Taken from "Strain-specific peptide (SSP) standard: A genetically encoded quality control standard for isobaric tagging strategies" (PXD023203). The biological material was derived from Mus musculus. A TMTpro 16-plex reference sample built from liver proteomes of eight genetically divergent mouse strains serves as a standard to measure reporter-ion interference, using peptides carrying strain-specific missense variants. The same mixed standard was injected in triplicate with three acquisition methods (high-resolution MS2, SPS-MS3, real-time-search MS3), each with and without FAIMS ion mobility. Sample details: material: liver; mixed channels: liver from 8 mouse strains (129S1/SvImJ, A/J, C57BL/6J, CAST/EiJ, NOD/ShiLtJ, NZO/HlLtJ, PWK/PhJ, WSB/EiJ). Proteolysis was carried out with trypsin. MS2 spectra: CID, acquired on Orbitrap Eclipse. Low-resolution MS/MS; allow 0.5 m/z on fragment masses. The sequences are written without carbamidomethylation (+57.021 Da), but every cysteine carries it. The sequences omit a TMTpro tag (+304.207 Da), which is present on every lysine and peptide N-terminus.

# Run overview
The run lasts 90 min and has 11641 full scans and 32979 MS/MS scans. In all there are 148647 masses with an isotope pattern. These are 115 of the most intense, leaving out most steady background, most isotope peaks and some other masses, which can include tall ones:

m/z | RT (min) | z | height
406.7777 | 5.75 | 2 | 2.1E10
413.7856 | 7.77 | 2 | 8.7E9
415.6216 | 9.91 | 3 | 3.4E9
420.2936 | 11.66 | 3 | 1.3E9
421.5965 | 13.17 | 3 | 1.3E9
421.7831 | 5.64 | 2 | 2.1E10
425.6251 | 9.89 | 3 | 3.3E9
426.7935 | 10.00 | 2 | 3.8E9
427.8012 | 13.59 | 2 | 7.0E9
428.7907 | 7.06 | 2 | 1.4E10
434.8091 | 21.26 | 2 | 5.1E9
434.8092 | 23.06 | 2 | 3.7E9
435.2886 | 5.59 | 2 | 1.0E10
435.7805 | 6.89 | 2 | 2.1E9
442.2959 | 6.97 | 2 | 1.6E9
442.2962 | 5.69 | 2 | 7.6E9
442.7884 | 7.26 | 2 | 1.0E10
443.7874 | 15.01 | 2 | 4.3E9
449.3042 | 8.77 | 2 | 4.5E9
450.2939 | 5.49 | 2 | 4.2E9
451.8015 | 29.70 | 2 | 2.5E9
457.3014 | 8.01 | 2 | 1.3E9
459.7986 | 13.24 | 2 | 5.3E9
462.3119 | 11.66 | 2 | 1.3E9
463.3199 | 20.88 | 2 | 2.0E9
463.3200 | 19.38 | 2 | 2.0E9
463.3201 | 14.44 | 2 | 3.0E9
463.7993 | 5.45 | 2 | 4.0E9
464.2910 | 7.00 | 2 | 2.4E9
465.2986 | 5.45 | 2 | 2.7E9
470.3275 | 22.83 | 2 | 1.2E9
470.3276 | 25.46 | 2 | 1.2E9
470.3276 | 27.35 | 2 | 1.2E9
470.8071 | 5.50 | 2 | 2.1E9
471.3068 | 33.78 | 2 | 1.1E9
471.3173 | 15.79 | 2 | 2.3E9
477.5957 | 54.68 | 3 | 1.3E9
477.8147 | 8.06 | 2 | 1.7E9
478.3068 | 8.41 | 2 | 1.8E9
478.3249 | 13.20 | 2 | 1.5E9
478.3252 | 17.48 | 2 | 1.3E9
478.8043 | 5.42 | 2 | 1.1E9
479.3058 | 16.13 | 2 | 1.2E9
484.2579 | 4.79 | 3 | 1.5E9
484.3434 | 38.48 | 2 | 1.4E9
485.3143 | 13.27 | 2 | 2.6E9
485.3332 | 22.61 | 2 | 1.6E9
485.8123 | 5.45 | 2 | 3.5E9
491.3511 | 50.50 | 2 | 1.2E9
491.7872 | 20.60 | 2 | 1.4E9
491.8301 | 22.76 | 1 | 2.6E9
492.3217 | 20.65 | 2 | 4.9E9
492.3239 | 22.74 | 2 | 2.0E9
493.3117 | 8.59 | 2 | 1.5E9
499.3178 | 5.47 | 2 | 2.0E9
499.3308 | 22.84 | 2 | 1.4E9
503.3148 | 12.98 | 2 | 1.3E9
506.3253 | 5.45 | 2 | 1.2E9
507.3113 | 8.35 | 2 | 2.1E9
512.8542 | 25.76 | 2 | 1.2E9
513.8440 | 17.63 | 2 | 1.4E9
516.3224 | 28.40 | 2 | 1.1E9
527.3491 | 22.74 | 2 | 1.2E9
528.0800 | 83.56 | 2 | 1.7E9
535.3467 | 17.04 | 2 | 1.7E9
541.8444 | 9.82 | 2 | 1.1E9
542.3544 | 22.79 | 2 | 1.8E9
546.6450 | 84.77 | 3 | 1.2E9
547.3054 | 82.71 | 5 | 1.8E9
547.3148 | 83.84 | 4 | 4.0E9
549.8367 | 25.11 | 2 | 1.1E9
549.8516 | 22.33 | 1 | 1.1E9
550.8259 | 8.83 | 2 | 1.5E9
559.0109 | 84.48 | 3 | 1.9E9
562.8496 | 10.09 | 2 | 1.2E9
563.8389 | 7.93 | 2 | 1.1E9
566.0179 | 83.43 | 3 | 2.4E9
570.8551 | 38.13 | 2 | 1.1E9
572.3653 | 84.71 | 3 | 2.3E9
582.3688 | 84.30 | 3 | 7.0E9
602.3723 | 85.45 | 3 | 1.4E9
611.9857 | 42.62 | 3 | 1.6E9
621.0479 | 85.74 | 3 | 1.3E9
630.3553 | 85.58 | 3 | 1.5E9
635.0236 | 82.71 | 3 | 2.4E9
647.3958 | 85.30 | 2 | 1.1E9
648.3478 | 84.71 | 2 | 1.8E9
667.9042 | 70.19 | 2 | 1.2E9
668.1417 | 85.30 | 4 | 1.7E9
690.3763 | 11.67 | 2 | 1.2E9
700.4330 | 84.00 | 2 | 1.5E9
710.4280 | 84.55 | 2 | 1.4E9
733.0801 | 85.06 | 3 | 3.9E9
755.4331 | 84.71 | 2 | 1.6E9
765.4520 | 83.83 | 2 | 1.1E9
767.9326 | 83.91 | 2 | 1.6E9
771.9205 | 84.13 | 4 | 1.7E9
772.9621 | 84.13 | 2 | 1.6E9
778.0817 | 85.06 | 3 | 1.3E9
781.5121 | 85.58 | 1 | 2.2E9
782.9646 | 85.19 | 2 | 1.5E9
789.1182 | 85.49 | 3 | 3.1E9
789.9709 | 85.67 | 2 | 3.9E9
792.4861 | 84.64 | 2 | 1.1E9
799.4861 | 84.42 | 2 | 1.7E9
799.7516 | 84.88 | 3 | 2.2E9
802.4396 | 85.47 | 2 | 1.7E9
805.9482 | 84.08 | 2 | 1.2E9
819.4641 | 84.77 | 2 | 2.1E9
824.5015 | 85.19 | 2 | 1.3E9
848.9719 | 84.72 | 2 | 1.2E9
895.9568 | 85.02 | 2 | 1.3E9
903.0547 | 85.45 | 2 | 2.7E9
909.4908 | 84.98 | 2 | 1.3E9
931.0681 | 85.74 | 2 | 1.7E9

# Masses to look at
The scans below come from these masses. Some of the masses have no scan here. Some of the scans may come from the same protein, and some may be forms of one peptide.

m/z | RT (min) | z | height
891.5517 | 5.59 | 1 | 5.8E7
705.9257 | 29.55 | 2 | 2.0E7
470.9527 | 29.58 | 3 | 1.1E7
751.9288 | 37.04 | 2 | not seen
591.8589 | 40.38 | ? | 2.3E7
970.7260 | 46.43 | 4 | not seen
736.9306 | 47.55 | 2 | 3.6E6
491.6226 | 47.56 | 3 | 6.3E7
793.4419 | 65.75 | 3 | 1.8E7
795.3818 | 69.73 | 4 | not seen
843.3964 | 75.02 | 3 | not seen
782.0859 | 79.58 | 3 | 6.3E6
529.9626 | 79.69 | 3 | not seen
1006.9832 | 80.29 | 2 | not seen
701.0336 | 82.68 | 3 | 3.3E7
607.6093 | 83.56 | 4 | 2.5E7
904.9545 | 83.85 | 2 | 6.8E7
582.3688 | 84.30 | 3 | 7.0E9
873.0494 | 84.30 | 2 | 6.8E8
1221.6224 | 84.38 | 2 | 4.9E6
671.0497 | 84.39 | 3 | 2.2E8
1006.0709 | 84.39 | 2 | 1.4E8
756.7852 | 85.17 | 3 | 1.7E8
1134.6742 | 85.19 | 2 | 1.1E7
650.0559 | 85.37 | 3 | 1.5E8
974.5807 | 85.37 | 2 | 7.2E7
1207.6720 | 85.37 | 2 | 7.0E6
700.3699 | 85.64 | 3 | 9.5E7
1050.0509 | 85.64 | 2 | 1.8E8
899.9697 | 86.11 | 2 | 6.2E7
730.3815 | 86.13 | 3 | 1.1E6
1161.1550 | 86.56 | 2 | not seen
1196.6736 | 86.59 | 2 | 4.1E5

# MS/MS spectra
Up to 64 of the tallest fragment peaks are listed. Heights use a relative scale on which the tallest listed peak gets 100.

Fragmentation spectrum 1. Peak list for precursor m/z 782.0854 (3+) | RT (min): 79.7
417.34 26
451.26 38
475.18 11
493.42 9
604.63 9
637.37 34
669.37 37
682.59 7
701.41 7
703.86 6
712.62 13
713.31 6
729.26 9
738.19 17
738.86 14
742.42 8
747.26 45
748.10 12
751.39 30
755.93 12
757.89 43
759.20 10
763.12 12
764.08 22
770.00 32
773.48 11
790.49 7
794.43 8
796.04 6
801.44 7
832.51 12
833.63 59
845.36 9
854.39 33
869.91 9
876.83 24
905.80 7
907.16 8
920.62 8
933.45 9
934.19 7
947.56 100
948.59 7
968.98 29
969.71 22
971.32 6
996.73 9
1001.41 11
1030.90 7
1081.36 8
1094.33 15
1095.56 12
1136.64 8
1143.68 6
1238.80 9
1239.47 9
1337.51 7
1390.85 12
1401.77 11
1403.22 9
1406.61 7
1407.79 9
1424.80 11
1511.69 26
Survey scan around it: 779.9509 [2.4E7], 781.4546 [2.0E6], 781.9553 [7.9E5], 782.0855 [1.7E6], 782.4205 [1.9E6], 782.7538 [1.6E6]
Top hit: STPQSQFQESSPVWK - near certain
Explained peaks: b14^2+ 947.56; y4 833.63; b11-H2O^2+ 747.26; y1 451.26; b9^2+ 669.37; y2 637.37; b13^2+ 854.39; b11 1511.69; y4^2+ 417.34; b10 1424.80; b2-H2O 475.18; b6 933.45; b2 493.42; b8^2+ 604.63; b13-H2O^2+ 845.36; y5 920.62; y7 1136.64; b4-NH3 701.41; b10-H2O 1406.61; b9 1337.51; b12-H2O^2+ 796.04; b10-H2O^2+ 703.86

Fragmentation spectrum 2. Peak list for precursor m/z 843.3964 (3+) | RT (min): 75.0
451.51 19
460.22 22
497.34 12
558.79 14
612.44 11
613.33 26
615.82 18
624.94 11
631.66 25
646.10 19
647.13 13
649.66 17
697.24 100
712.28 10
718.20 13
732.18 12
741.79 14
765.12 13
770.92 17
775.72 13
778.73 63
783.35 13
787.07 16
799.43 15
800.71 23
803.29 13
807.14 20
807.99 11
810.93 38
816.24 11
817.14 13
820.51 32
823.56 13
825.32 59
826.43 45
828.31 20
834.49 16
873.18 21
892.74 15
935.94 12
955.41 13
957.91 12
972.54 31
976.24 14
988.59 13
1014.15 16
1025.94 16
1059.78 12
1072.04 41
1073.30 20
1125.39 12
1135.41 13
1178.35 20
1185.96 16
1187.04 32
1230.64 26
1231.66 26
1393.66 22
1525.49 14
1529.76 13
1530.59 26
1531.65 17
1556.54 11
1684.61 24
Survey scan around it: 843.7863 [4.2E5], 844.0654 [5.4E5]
Top hit: TYGCSPEMYYQPTSVGEVR - very likely
Explained peaks: b9^2+ 697.24; b10^2+ 778.73; y9 972.54; b8 1230.64; b11 1684.61; b9 1393.66; y4 460.22; b5 873.18; y14^2+ 828.31; y6 646.10; y11^2+ 649.66; b15-H2O^2+ 1025.94; y10 1135.41; b10 1556.54

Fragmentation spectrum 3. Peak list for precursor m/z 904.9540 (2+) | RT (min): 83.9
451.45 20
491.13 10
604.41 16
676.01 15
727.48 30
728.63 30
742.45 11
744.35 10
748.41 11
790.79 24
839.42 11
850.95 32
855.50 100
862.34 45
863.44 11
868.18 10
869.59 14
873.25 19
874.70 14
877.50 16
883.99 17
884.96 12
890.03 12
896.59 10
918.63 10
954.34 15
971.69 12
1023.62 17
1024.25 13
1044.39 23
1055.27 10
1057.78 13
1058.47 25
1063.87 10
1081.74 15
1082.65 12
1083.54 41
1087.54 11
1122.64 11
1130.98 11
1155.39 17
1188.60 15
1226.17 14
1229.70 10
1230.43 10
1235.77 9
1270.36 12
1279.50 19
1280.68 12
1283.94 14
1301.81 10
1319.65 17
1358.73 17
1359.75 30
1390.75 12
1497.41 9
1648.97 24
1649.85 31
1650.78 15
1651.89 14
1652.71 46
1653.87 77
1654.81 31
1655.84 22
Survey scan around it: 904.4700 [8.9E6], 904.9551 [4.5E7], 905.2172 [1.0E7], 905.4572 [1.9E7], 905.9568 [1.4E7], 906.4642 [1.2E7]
Top hit: WMSEEDFEK - very likely
Explained peaks: y3 727.48; y1 451.45; b8 1358.73; b2-H2O 604.41; y5 971.69; b7 1229.70

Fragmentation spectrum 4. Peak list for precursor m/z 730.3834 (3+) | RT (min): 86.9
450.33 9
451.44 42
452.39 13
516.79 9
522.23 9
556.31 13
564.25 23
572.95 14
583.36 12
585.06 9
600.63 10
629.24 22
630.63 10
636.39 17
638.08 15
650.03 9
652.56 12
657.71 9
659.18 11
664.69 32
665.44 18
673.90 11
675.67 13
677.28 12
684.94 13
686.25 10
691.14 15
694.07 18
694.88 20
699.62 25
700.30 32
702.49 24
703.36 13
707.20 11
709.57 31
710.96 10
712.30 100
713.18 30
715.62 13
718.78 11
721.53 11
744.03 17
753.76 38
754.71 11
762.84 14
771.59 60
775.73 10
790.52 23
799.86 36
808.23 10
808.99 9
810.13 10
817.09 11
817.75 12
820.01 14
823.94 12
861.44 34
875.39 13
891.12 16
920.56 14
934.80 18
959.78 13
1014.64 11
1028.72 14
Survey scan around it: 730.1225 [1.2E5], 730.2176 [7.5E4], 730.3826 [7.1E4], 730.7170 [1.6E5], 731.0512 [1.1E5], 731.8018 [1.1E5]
Top hit: IGAFSYGSGLAASFFSFR - toss-up
Explained peaks: y7 861.44; b12^2+ 700.30; b11^2+ 664.69; y6 790.52; b13^2+ 744.03; b15^2+ 891.12; b9^2+ 572.95; y4 556.31

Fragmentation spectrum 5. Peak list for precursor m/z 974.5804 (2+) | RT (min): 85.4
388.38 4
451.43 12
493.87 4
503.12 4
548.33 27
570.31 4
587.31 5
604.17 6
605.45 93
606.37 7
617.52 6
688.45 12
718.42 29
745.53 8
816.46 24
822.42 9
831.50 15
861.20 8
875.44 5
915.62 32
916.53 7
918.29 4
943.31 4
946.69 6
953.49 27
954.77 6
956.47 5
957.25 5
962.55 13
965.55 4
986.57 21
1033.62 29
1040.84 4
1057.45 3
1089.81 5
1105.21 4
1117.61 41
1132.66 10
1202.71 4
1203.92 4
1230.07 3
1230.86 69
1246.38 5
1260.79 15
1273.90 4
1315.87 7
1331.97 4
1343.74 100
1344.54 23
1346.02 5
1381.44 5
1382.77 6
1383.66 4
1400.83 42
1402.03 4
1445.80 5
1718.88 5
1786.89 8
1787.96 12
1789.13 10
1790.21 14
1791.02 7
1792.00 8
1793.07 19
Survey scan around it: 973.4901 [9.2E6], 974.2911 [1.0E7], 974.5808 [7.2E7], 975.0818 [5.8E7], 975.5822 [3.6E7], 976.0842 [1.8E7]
Top hit: PTGGAGAVAMLIGPK - near certain
Explained peaks: b12 1343.74; y3 605.45; b11 1230.86; b13 1400.83; b10 1117.61; b8 915.62; y7 1033.62; y4 718.42; y2 548.33; b7 816.46; b9 986.57; y5 831.50; y10 1260.79; y6 962.55; y1 451.43; b5 688.45; y8 1132.66; b6 745.53; y3 isotope 606.37; b8 isotope 916.53; a12 1315.87; b4 617.52; b13-H2O 1382.77; y13 1445.80; y3-H2O 587.31; a11 1202.71; b13-H2O isotope 1383.66; parent-H2O^2+ 965.55; y11 1331.97

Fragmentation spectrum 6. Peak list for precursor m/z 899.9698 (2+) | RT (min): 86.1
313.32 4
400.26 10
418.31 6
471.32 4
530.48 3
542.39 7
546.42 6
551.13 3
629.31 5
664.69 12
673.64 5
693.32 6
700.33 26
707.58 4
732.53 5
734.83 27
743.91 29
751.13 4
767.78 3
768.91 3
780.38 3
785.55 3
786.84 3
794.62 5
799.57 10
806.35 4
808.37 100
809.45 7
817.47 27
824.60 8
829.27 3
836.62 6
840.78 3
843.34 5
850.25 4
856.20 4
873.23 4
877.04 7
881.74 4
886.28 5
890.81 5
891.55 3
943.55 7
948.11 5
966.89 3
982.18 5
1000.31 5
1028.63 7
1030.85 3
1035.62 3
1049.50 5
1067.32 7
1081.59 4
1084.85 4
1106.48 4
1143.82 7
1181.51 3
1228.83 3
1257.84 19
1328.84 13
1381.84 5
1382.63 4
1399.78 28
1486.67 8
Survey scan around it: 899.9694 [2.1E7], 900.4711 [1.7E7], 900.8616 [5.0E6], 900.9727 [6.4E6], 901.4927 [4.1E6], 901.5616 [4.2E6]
Top hit: IGAFSYGSGLAASFF - near certain
Explained peaks: b12 1399.78; b10 1257.84; b11 1328.84; y3 400.26; y8 799.57; b13 1486.67; b6 943.55; y5 542.39; b4 693.32; b1 418.31; b3 546.42; y11 1106.48; y2 313.32; y4 471.32; b5 780.38

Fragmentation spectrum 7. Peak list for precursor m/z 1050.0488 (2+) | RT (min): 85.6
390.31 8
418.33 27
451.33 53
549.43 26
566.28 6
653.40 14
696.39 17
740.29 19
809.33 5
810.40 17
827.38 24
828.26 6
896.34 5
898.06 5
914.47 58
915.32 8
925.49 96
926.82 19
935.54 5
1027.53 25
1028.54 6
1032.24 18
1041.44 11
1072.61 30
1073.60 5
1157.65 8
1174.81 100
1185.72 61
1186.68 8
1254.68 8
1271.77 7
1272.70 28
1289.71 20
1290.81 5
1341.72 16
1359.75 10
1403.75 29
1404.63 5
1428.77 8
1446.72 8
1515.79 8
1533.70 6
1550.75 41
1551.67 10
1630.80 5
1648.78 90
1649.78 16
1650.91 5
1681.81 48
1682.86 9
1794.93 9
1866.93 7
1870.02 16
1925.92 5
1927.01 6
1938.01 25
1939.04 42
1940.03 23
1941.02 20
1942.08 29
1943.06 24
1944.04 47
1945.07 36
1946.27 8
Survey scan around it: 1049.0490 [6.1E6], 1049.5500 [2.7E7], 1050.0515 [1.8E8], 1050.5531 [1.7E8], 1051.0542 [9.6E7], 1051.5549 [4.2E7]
Top hit: LMFNDFLSSSSDK - near certain
Explained peaks: y8 1174.81; b5 925.49; b12 1648.78; b7 1185.72; y6 914.47; y1 451.33; y12 1681.81; y11 1550.75; b6 1072.61; y10 1403.75; b8 1272.70; b1 418.33; b2 549.43; y7 1027.53; y5 827.38; y9 1289.71; y4 740.29; b3 696.39; b4 or y5-NH3 810.40; b9-H2O 1341.72; b12 isotope 1649.78; y3 653.40; y11 isotope 1551.67; b9 1359.75; y12 isotope 1682.86; b11-H2O 1515.79; b10-H2O 1428.77; y8-NH3 or a7 1157.65; b10 1446.72; b7 isotope 1186.68; b8-H2O 1254.68; y6 isotope 915.32; a1 390.31; y9-H2O 1271.77; y2 566.28; y5 isotope 828.26; y7 isotope 1028.54; b12-H2O 1630.80; y5-H2O 809.33; y9 isotope 1290.81; b6 isotope 1073.60; y6-H2O 896.34; y10 isotope 1404.63

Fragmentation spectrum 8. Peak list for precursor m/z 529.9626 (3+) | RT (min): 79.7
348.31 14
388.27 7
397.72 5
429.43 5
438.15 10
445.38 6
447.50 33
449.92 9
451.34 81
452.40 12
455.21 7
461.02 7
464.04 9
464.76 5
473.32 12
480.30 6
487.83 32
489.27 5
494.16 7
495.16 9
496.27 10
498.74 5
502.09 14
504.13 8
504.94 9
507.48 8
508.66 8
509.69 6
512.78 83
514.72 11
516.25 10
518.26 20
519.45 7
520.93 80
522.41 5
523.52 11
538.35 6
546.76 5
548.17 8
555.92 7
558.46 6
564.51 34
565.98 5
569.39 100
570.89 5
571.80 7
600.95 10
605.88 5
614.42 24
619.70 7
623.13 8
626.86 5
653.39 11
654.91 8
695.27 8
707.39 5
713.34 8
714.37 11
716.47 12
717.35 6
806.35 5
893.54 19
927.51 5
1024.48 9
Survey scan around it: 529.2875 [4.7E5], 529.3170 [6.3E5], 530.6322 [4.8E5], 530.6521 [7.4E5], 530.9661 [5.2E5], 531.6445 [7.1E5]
Top hit: NEMDVMIK - near certain
Explained peaks: b7^2+ 569.39; b6^2+ 512.78; y1 451.34; y6^2+ 520.93; y2 564.51; b5^2+ 447.50; b5 893.54; y3^2+ 348.31; y1 isotope 452.40; b6 1024.48; b2 548.17; y3 695.27

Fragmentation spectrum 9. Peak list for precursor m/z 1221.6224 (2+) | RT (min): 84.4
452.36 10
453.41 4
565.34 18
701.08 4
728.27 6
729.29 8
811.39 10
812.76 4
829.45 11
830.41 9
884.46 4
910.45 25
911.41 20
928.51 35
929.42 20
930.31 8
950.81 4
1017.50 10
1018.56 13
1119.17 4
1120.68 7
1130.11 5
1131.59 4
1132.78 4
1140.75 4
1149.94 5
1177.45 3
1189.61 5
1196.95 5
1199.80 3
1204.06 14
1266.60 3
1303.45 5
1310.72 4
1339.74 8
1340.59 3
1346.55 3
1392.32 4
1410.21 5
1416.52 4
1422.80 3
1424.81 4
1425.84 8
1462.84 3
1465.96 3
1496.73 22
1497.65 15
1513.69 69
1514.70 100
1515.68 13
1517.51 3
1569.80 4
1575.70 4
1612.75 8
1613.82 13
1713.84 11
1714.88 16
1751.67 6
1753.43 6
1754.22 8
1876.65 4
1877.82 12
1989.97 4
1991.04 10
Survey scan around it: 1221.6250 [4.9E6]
Top hit: FLYTVPNGNNPTGNSLTGDR with an M+1 precursor - very likely
Explained peaks: y15 1513.69; b5 928.51; b5-H2O 910.45; y15-NH3 1496.73; b5 isotope 929.42; b2 565.34; y15-NH3 isotope 1497.65; b4 829.45; y17 1713.84; b4-H2O 811.39; y10 1017.50; b1 452.36; y16 1612.75; b3 728.27; y11 1131.59; b10 1424.81; y19 1989.97; y14 1416.52; b1 isotope 453.41; b9 1310.72

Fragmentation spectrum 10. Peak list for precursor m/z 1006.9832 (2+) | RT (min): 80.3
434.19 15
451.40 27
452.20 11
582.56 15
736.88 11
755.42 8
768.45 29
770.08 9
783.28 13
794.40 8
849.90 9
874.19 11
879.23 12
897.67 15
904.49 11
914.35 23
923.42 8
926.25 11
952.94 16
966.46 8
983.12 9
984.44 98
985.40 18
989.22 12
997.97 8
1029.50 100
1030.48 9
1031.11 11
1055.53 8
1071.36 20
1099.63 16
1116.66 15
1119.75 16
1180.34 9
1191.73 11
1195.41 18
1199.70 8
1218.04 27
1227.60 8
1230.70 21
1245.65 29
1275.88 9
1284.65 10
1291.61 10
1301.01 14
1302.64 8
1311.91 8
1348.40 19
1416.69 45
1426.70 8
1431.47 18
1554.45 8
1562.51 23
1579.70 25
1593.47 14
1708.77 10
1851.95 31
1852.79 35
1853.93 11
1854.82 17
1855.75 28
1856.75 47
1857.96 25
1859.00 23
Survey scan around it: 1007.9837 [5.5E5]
Top hit: EYWMDSEGEMK - near certain
Explained peaks: b5 1029.50; y6 984.44; y9 1416.69; y4 768.45; b7 1245.65; y1 451.40; y10 1579.70; b4 914.35; y8 1230.70; y6 isotope 985.40; b9 1431.47; y7 1099.63; y5 897.67; b1 434.19; y2 582.56; b6 1116.66; b3 783.28; b8-H2O 1284.65; b5 isotope 1030.48; a3 755.42; parent-H2O^2+ 997.97; b8 1302.64; y6-H2O 966.46; b7-H2O 1227.60

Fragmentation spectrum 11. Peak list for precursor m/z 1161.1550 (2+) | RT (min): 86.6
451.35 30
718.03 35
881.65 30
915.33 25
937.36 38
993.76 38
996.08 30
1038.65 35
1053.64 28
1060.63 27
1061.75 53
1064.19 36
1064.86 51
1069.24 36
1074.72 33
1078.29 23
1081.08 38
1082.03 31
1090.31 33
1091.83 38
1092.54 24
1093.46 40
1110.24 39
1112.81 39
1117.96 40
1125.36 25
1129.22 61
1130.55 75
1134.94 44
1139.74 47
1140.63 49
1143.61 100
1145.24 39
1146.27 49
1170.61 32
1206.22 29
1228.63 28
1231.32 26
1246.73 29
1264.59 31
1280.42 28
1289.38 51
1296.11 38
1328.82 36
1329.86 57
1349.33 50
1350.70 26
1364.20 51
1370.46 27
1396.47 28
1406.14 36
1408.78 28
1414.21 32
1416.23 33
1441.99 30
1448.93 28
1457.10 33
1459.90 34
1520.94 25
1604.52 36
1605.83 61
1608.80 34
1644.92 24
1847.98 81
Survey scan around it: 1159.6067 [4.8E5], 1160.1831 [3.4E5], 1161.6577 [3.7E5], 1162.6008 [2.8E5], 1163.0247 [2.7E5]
Top hit: AVLEYLTAEILELAGNAAR - toss-up; GPVGPPGAPGRHGSKGER - long shot
The evidence is split between these peptides.
Explained peaks, assuming the first: b6 993.76; y13 1328.82; y14 1441.99; b11 1520.94

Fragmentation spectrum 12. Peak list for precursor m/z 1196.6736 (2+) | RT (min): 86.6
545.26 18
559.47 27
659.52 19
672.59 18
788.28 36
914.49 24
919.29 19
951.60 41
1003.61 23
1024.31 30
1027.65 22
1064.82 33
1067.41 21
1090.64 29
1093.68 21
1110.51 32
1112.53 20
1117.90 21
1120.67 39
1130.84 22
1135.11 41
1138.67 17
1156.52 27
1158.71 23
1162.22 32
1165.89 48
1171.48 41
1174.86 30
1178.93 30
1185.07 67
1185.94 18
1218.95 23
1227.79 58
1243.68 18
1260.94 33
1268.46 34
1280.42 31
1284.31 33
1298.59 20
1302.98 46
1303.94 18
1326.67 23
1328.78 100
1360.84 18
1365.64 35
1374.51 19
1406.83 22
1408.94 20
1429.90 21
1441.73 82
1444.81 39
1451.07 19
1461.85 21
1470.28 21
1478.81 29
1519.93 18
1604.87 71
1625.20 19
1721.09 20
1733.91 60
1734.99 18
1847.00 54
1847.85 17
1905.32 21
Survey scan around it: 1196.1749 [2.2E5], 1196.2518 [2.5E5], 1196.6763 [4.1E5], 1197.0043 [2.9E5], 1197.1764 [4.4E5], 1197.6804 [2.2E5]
Top hit: AAVLEYLTAEILELAGNAAR - near certain
Explained peaks: y13 1328.78; y14 1441.73; y15 1604.87; y16 1733.91; y12 1227.79; y17 1847.00; b8 1165.89; b6 951.60; b5 788.28; b10 1365.64; b7 1064.82; b11 1478.81; y11 1156.52; y6 559.47; y9 914.49; y10 1027.65; b15 1905.32; b13 1721.09; b4 659.52; y7 672.59; y16 isotope 1734.99; y17 isotope 1847.85; y11-H2O 1138.67

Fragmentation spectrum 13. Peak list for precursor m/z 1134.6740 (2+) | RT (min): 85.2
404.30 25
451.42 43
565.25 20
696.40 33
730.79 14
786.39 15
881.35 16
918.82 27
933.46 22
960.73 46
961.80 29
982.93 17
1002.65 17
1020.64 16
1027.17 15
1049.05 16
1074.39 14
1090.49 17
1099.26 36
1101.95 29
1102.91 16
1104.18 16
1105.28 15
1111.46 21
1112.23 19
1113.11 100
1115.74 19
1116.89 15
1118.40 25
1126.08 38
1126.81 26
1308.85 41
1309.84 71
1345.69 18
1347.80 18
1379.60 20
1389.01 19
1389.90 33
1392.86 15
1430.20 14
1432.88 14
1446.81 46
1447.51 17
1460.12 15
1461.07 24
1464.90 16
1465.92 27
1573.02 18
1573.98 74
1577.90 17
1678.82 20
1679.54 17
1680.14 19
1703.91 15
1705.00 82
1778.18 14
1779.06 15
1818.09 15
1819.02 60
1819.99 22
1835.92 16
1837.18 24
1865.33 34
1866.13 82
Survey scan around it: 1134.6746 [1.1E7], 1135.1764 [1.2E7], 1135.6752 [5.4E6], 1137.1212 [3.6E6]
Top hit: VSVTIRPGMTLLMNK - near certain
Explained peaks: b6 960.73; y1 451.42; y9 1308.85; parent-H2O^2+ 1126.08; y14 1865.33; y3 696.40; b6 isotope 961.80; b1 404.30; y14^2+ 933.46; y12 1678.82; y2 565.25; b12 1573.02; y11 1577.90; y10 1464.90; b11 1460.12; y13 isotope 1779.06; b14 1818.09; b13 1703.91; b11^2+ 730.79; y13 1778.18

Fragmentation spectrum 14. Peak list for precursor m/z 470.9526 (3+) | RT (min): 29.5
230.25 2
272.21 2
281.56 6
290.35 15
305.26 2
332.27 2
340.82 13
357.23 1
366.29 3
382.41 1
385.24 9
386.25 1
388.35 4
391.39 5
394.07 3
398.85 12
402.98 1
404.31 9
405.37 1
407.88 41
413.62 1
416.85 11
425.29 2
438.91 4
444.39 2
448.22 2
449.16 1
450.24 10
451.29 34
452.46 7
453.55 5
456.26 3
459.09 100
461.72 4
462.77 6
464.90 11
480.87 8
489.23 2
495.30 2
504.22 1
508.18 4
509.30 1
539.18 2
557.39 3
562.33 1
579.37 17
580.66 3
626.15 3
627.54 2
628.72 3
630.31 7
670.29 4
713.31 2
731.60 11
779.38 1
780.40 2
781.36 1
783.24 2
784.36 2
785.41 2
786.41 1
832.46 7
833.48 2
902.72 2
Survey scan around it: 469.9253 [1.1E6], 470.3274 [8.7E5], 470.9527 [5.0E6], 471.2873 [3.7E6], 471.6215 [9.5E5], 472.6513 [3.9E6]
Top hit: VPETTQK - near certain
Explained peaks: b5-H2O^2+ 407.88; y1 451.29; y2 579.37; y2^2+ 290.35; y3^2+ 340.82; b4 731.60; parent-H2O^3+ 464.90; b5^2+ 416.85; b1 404.31; b6^2+ 480.87; y1 isotope 452.46; b5 832.46; b3 630.31; y4^2+ 391.39; y5^2+ 456.26; b4^2+ 366.29; b5 isotope 833.48; b1 isotope 405.37

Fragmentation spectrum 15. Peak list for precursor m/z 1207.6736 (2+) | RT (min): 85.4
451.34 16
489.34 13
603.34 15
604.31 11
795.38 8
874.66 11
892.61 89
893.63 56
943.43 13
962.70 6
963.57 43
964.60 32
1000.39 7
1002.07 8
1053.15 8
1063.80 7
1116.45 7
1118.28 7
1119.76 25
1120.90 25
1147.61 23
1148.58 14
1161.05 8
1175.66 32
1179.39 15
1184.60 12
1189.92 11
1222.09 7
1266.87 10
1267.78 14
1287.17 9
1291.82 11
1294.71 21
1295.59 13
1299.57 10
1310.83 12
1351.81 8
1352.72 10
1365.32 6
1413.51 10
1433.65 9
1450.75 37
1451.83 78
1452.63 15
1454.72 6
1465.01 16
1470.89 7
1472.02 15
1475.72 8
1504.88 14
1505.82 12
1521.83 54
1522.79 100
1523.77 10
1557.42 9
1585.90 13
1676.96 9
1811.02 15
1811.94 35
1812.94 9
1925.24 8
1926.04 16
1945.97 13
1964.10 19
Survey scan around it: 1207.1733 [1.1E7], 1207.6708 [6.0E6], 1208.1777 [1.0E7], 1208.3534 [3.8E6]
Top hit: AINPENGFFGVAPGTSVK with an M+1 precursor - near certain
Explained peaks: y6 892.61; y6 isotope 893.63; b12 1521.83; y7 963.57; b11 1450.75; y7 isotope 964.60; y9 1119.76; b8 1147.61; b9 1294.71; y1 451.34; b3 603.34; y15 1811.02; b12-NH3 1504.88; b8 isotope 1148.58; b9 isotope 1295.59; b17-NH3 1945.97; b6 943.43; b2 489.34; b12-NH3 isotope 1505.82; y10 1266.87; b10 1351.81; y5 795.38; y12 1470.89; b7 1000.39

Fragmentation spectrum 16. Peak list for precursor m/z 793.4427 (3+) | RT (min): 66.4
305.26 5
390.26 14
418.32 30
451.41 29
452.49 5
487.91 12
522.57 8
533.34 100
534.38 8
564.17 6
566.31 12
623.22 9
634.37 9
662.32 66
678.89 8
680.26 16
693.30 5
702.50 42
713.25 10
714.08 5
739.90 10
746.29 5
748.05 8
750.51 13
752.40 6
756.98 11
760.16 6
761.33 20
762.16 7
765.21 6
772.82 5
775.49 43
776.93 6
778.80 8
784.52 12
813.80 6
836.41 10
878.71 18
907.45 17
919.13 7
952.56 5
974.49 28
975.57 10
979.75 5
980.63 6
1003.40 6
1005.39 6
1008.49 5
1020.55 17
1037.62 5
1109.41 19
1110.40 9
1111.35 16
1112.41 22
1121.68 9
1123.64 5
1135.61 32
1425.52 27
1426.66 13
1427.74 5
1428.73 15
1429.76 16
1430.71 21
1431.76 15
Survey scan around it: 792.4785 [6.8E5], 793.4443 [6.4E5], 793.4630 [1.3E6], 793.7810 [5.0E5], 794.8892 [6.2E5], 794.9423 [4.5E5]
Top hit: DREVGIPPEQSLETAK with an M+1 precursor - likely; DREVGIPPEQ[+0.9840]SLETAK - long shot
The extra dalton could be deamidation or an isotope peak.
Explained peaks, assuming the first: y10^2+ 702.50; y1 451.41; b6 974.49; b10 1425.52; b10 isotope 1426.66; b6^2+ 487.91; b11^2+ 756.98; b6 isotope 975.57; b10^2+ 713.25; y3 623.22; b11-H2O^2+ 748.05; y4 752.40; y1 isotope 452.49; y6 952.56; y10-H2O^2+ 693.30; y15^2+ 979.75

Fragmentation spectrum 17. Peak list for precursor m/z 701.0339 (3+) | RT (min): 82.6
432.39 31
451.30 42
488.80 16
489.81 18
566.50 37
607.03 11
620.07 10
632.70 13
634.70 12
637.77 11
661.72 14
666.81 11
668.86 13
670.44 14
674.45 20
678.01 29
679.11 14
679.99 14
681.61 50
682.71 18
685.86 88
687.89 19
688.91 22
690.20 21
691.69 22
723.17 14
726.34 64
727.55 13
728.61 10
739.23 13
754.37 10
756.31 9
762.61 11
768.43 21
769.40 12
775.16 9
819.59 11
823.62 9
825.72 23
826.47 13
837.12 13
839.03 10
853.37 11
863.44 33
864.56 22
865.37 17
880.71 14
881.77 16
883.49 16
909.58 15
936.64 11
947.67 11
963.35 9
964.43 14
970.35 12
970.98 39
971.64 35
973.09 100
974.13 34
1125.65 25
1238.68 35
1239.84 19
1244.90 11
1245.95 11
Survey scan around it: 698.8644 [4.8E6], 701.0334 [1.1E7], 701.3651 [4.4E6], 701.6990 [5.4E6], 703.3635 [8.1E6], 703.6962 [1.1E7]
Top hit: GTFASLS[+27.9949]ELHCDK - toss-up; GTFAS[+27.9949]LSELHCDK - long shot
The peaks do not settle the modification site.
Explained peaks, assuming the first: y3 726.34; y1 451.30; y2 566.50; b9 1238.68; y4 863.44; b6-H2O^2+ or y4^2+ 432.39; b8 1125.65; y4 isotope 864.56; b5 or b11^2+ 768.43; b9 isotope 1239.84; b7-H2O^2+ 489.81; y5^2+ 488.80; b9^2+ 620.07

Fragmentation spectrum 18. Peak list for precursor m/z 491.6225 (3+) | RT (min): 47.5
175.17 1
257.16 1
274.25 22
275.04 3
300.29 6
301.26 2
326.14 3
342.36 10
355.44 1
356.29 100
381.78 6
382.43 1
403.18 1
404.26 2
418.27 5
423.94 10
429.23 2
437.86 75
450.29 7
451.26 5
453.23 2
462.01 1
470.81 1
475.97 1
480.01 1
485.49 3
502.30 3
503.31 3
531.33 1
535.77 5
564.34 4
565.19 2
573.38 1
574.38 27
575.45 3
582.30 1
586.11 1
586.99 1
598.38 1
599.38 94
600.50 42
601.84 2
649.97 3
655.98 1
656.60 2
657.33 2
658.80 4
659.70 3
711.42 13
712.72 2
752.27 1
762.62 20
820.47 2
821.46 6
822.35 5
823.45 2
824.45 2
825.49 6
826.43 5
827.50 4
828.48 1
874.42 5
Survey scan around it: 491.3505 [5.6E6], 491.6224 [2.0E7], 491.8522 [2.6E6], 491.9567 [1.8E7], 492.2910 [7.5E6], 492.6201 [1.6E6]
Top hit: VVAHYPVEVR - near certain
Explained peaks: b4^2+ 356.29; y5 599.38; b5^2+ 437.86; b3 574.38; y2 274.25; y6 762.62; b4 711.42; y7^2+ 450.29; y6^2+ 381.78; y5^2+ 300.29; b5 874.42; b3 isotope 575.45; y4 502.30; b9^2+ 649.97

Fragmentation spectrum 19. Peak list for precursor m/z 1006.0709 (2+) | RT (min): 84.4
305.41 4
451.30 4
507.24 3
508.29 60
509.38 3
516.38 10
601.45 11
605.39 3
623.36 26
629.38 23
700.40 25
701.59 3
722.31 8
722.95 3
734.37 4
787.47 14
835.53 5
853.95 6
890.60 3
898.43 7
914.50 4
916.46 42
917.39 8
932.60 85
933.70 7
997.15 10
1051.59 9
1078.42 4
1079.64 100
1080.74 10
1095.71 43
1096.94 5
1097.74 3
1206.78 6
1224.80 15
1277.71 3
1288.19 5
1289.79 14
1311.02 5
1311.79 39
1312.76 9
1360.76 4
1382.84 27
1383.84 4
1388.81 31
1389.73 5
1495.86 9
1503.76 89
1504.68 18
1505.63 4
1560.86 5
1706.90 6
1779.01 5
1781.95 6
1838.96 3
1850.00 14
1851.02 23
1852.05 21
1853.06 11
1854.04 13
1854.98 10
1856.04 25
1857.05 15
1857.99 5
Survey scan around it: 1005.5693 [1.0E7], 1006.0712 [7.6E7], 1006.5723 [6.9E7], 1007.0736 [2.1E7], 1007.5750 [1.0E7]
Top hit: PNLASEYPLVDGK - near certain
Explained peaks: b7 1079.64; b11 1503.76; y6 932.60; y2 508.29; y7 1095.71; b6 916.46; y9 1311.79; b10 1388.81; y10 1382.84; y3 623.36; b4 700.40; b3 629.38; b11 isotope 1504.68; y8 1224.80; b5 787.47; b9 1289.79; a3 601.45; b7 isotope 1080.74; parent-H2O^2+ 997.15; b2 516.38; y11 1495.86; a7 1051.59; y9 isotope 1312.76; y4 722.31; b6 isotope 917.39; b6-H2O 898.43; y6 isotope 933.70; y8-H2O 1206.78; b10 isotope 1389.73; b12 1560.86; y5 835.53; y1 451.30; a10 1360.76; y6-H2O 914.50; y10 isotope 1383.84; y2 isotope 509.38; y3-H2O 605.39; b4 isotope 701.59

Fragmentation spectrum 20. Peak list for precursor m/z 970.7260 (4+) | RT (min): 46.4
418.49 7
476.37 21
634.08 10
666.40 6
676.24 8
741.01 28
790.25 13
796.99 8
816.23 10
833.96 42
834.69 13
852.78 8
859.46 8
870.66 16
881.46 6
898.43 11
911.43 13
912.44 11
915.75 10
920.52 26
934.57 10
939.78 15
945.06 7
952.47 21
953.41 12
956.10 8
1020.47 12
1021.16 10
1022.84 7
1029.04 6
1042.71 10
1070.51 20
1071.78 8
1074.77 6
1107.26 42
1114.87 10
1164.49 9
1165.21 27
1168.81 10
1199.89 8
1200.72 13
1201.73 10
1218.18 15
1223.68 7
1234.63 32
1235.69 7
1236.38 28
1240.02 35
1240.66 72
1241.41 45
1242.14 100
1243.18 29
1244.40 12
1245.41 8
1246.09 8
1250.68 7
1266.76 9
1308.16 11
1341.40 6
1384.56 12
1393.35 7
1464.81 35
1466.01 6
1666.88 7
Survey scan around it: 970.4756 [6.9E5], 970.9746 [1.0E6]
Top hit: KVEEEQEADEEDVSEEEAEDREGASK with an M+1 precursor - near certain
Explained peaks: b16^2+ 1242.14; b9^2+ 833.96; y17^2+ 1107.26; b20^2+ 1464.81; b7^2+ 741.01; y14^2+ 920.52; y6^2+ 476.37; b13^2+ 1070.51; y14-H2O^2+ 911.43; b12^2+ 1020.47; b10^2+ 898.43; y6-NH3 934.57; b24^3+ 1114.87; y9^2+ 634.08; y16^2+ 1042.71; y18^2+ 1164.49; y9 1266.76; y19^2+ 1199.89; b9 1666.88; y22^2+ 1393.35; b5 1223.68; b21^3+ 1029.04; y4 666.40

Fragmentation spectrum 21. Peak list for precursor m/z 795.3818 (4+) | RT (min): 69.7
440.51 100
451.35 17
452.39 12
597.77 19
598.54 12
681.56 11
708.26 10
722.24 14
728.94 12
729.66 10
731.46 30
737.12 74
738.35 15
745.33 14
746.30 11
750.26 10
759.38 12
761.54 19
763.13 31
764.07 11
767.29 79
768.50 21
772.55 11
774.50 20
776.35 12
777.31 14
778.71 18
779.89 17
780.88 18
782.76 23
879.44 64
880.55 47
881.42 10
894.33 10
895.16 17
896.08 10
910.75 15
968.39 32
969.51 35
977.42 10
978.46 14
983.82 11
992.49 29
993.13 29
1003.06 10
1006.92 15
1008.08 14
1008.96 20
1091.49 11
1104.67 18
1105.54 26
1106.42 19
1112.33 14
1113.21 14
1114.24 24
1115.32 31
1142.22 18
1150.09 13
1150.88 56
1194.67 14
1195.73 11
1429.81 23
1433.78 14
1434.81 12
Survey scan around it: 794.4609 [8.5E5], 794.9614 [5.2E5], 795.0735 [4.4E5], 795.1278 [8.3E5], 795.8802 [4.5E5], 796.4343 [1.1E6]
Top hit: FTDEGNPEPVNNNGYSCVPSDEK with an M+1 precursor - likely; FTDEGNPEPVNNN[+0.9840]GYSCVPSDEK - long shot
The extra dalton could be deamidation or an isotope peak.
Explained peaks, assuming the first: y5^2+ 440.51; y5 879.44; b6 968.39; y15^2+ 992.49; y17^2+ 1105.54; y1 451.35; b8 1194.67; y6 978.46; b18^2+ 1150.09; b8 isotope 1195.73; b17-H2O^2+ 1091.49; y13^2+ 894.33

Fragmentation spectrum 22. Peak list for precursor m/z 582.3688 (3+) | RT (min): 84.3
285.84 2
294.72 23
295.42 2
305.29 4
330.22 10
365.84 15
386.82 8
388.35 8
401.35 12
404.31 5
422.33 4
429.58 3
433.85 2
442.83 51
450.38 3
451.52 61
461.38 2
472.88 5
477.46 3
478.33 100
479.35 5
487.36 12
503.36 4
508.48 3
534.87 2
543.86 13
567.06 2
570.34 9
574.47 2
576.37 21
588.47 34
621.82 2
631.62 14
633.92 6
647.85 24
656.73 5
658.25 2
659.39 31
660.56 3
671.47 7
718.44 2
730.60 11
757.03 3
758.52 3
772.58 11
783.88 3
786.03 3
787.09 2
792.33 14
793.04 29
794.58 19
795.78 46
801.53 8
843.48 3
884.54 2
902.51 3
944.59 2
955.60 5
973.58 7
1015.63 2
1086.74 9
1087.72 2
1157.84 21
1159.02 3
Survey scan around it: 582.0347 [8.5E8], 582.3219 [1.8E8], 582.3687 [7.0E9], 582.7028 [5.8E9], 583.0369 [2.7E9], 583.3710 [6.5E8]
Top hit: VVAGVATALAHK - near certain
Explained peaks: b8-H2O^2+ 478.33; y1 451.52; b7-H2O^2+ 442.83; y2 588.47; y3 659.39; b11^2+ 647.85; y2^2+ 294.72; b10 1157.84; parent-H2O^3+ 576.37; b5^2+ 365.84; b4 631.62; b9^2+ 543.86; b8^2+ 487.36; b6^2+ 401.35; y4 772.58; b5 730.60; y3^2+ 330.22; b9 1086.74; y4^2+ 386.82; b6 801.53; b8 973.58; y11^2+ 671.47; y6^2+ 472.88; b1 404.31; y5^2+ 422.33; b2 503.36; b7 902.51; b10 isotope 1159.02; y3 isotope 660.56; y7^2+ 508.48; b9 isotope 1087.72; y6 944.59; b3 574.47; y7 1015.63

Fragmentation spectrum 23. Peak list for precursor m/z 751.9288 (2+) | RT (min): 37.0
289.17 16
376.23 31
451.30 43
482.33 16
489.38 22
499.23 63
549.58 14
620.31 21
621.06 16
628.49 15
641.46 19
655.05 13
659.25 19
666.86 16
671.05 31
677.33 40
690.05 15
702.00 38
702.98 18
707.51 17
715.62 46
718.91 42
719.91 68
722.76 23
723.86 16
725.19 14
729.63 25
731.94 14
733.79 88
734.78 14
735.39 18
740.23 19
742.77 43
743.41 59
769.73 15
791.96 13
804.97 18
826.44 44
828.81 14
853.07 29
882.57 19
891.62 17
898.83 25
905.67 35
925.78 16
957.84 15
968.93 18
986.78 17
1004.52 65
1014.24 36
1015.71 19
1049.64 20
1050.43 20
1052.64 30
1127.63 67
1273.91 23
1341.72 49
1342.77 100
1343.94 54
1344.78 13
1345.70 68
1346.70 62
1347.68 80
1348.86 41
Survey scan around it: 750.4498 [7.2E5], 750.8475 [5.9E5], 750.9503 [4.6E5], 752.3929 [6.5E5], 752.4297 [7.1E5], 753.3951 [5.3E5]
Top hit: ALSTPTEPVQR - near certain
Explained peaks: y10 1127.63; b7 1004.52; y4 499.23; y7 826.44; parent-H2O^2+ 742.77; b4 677.33; b1 376.23; b2 489.38; y4-NH3 482.33

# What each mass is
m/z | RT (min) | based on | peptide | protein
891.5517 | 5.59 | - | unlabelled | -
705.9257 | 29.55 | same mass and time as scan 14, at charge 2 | VPETTQK | Ak3
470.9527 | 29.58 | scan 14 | VPETTQK | Ak3
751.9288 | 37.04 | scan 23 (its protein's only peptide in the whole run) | ALSTPTEPVQR | Psmb10 (rests on one peptide)
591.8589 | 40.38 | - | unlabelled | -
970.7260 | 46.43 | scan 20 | KVEEEQEADEEDVSEEEAEDREGASK with an M+1 precursor | Tmx1
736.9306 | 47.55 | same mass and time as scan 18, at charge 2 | VVAHYPVEVR | Gulo
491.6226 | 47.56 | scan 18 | VVAHYPVEVR | Gulo
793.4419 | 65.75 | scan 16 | DREVGIPPEQSLETAK with an M+1 precursor (uncertain) | Actr3
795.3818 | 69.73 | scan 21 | FTDEGNPEPVNNNGYSCVPSDEK with an M+1 precursor (uncertain) | Slco1b2
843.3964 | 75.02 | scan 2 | TYGCSPEMYYQPTSVGEVR | Gulo
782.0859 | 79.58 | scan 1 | STPQSQFQESSPVWK | Mcee
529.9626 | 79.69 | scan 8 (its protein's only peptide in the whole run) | NEMDVMIK | Impa1 (rests on one peptide)
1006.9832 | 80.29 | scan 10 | EYWMDSEGEMK | Sub1
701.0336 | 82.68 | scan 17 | GTFASLS[+27.9949]ELHCDK (site uncertain) | Hbb-b1 (or a close relative)
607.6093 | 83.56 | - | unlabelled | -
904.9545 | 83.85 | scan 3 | WMSEEDFEK | Pck1
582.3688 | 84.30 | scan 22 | VVAGVATALAHK | Hbb-b1 (or a close relative)
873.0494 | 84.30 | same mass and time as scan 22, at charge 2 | VVAGVATALAHK | Hbb-b1 (or a close relative)
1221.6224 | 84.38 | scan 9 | FLYTVPNGNNPTGNSLTGDR with an M+1 precursor | Aadat
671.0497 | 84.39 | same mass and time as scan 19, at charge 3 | PNLASEYPLVDGK | Hmgcs2
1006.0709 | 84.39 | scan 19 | PNLASEYPLVDGK | Hmgcs2
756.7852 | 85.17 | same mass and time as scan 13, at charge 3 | VSVTIRPGMTLLMNK | glutathione transferase (G3UYJ7)
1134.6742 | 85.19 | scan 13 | VSVTIRPGMTLLMNK | glutathione transferase (G3UYJ7)
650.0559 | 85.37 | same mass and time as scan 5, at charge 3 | PTGGAGAVAMLIGPK | Hmgcs2
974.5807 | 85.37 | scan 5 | PTGGAGAVAMLIGPK | Hmgcs2
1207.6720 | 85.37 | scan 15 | AINPENGFFGVAPGTSVK with an M+1 precursor | Pck1
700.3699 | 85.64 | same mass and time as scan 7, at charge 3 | LMFNDFLSSSSDK | Hmgcs2
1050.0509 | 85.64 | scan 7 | LMFNDFLSSSSDK | Hmgcs2
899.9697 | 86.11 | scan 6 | IGAFSYGSGLAASFF | Hmgcs2
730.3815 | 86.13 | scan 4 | IGAFSYGSGLAASFFSFR (uncertain) | Hmgcs2, if the peptide is right
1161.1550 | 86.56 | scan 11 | AVLEYLTAEILELAGNAAR (uncertain) | H2ax (or a close relative), if the peptide is right
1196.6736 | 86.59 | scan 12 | AAVLEYLTAEILELAGNAAR | H2ax (or a close relative)

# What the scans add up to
- Scans 2 and 18: 2 peptides of L-gulonolactone oxidase (Gulo, P58710). These scans cover residues 16-34 and 333-342 of its 440 residues.
- Scans 3 and 15: 2 peptides of Phosphoenolpyruvate carboxykinase, cytosolic [GTP] (Pck1, Q9Z2V4). These scans cover residues 116-124 and 325-342 of its 622 residues.
- Scans 5, 6, 7 and 19: 4 peptides of Hydroxymethylglutaryl-CoA synthase, mitochondrial (Hmgcs2, P54869). These scans cover residues 207-221, 244-256, 315-327 and 407-421 of its 508 residues. Scan 4 may belong here too.
- Scans 17 and 22: 2 peptides of Hemoglobin subunit beta-1 (Hbb-b1, P02088). These scans cover residues 84-96 and 134-145 of its 147 residues. Each could also come from a close relative.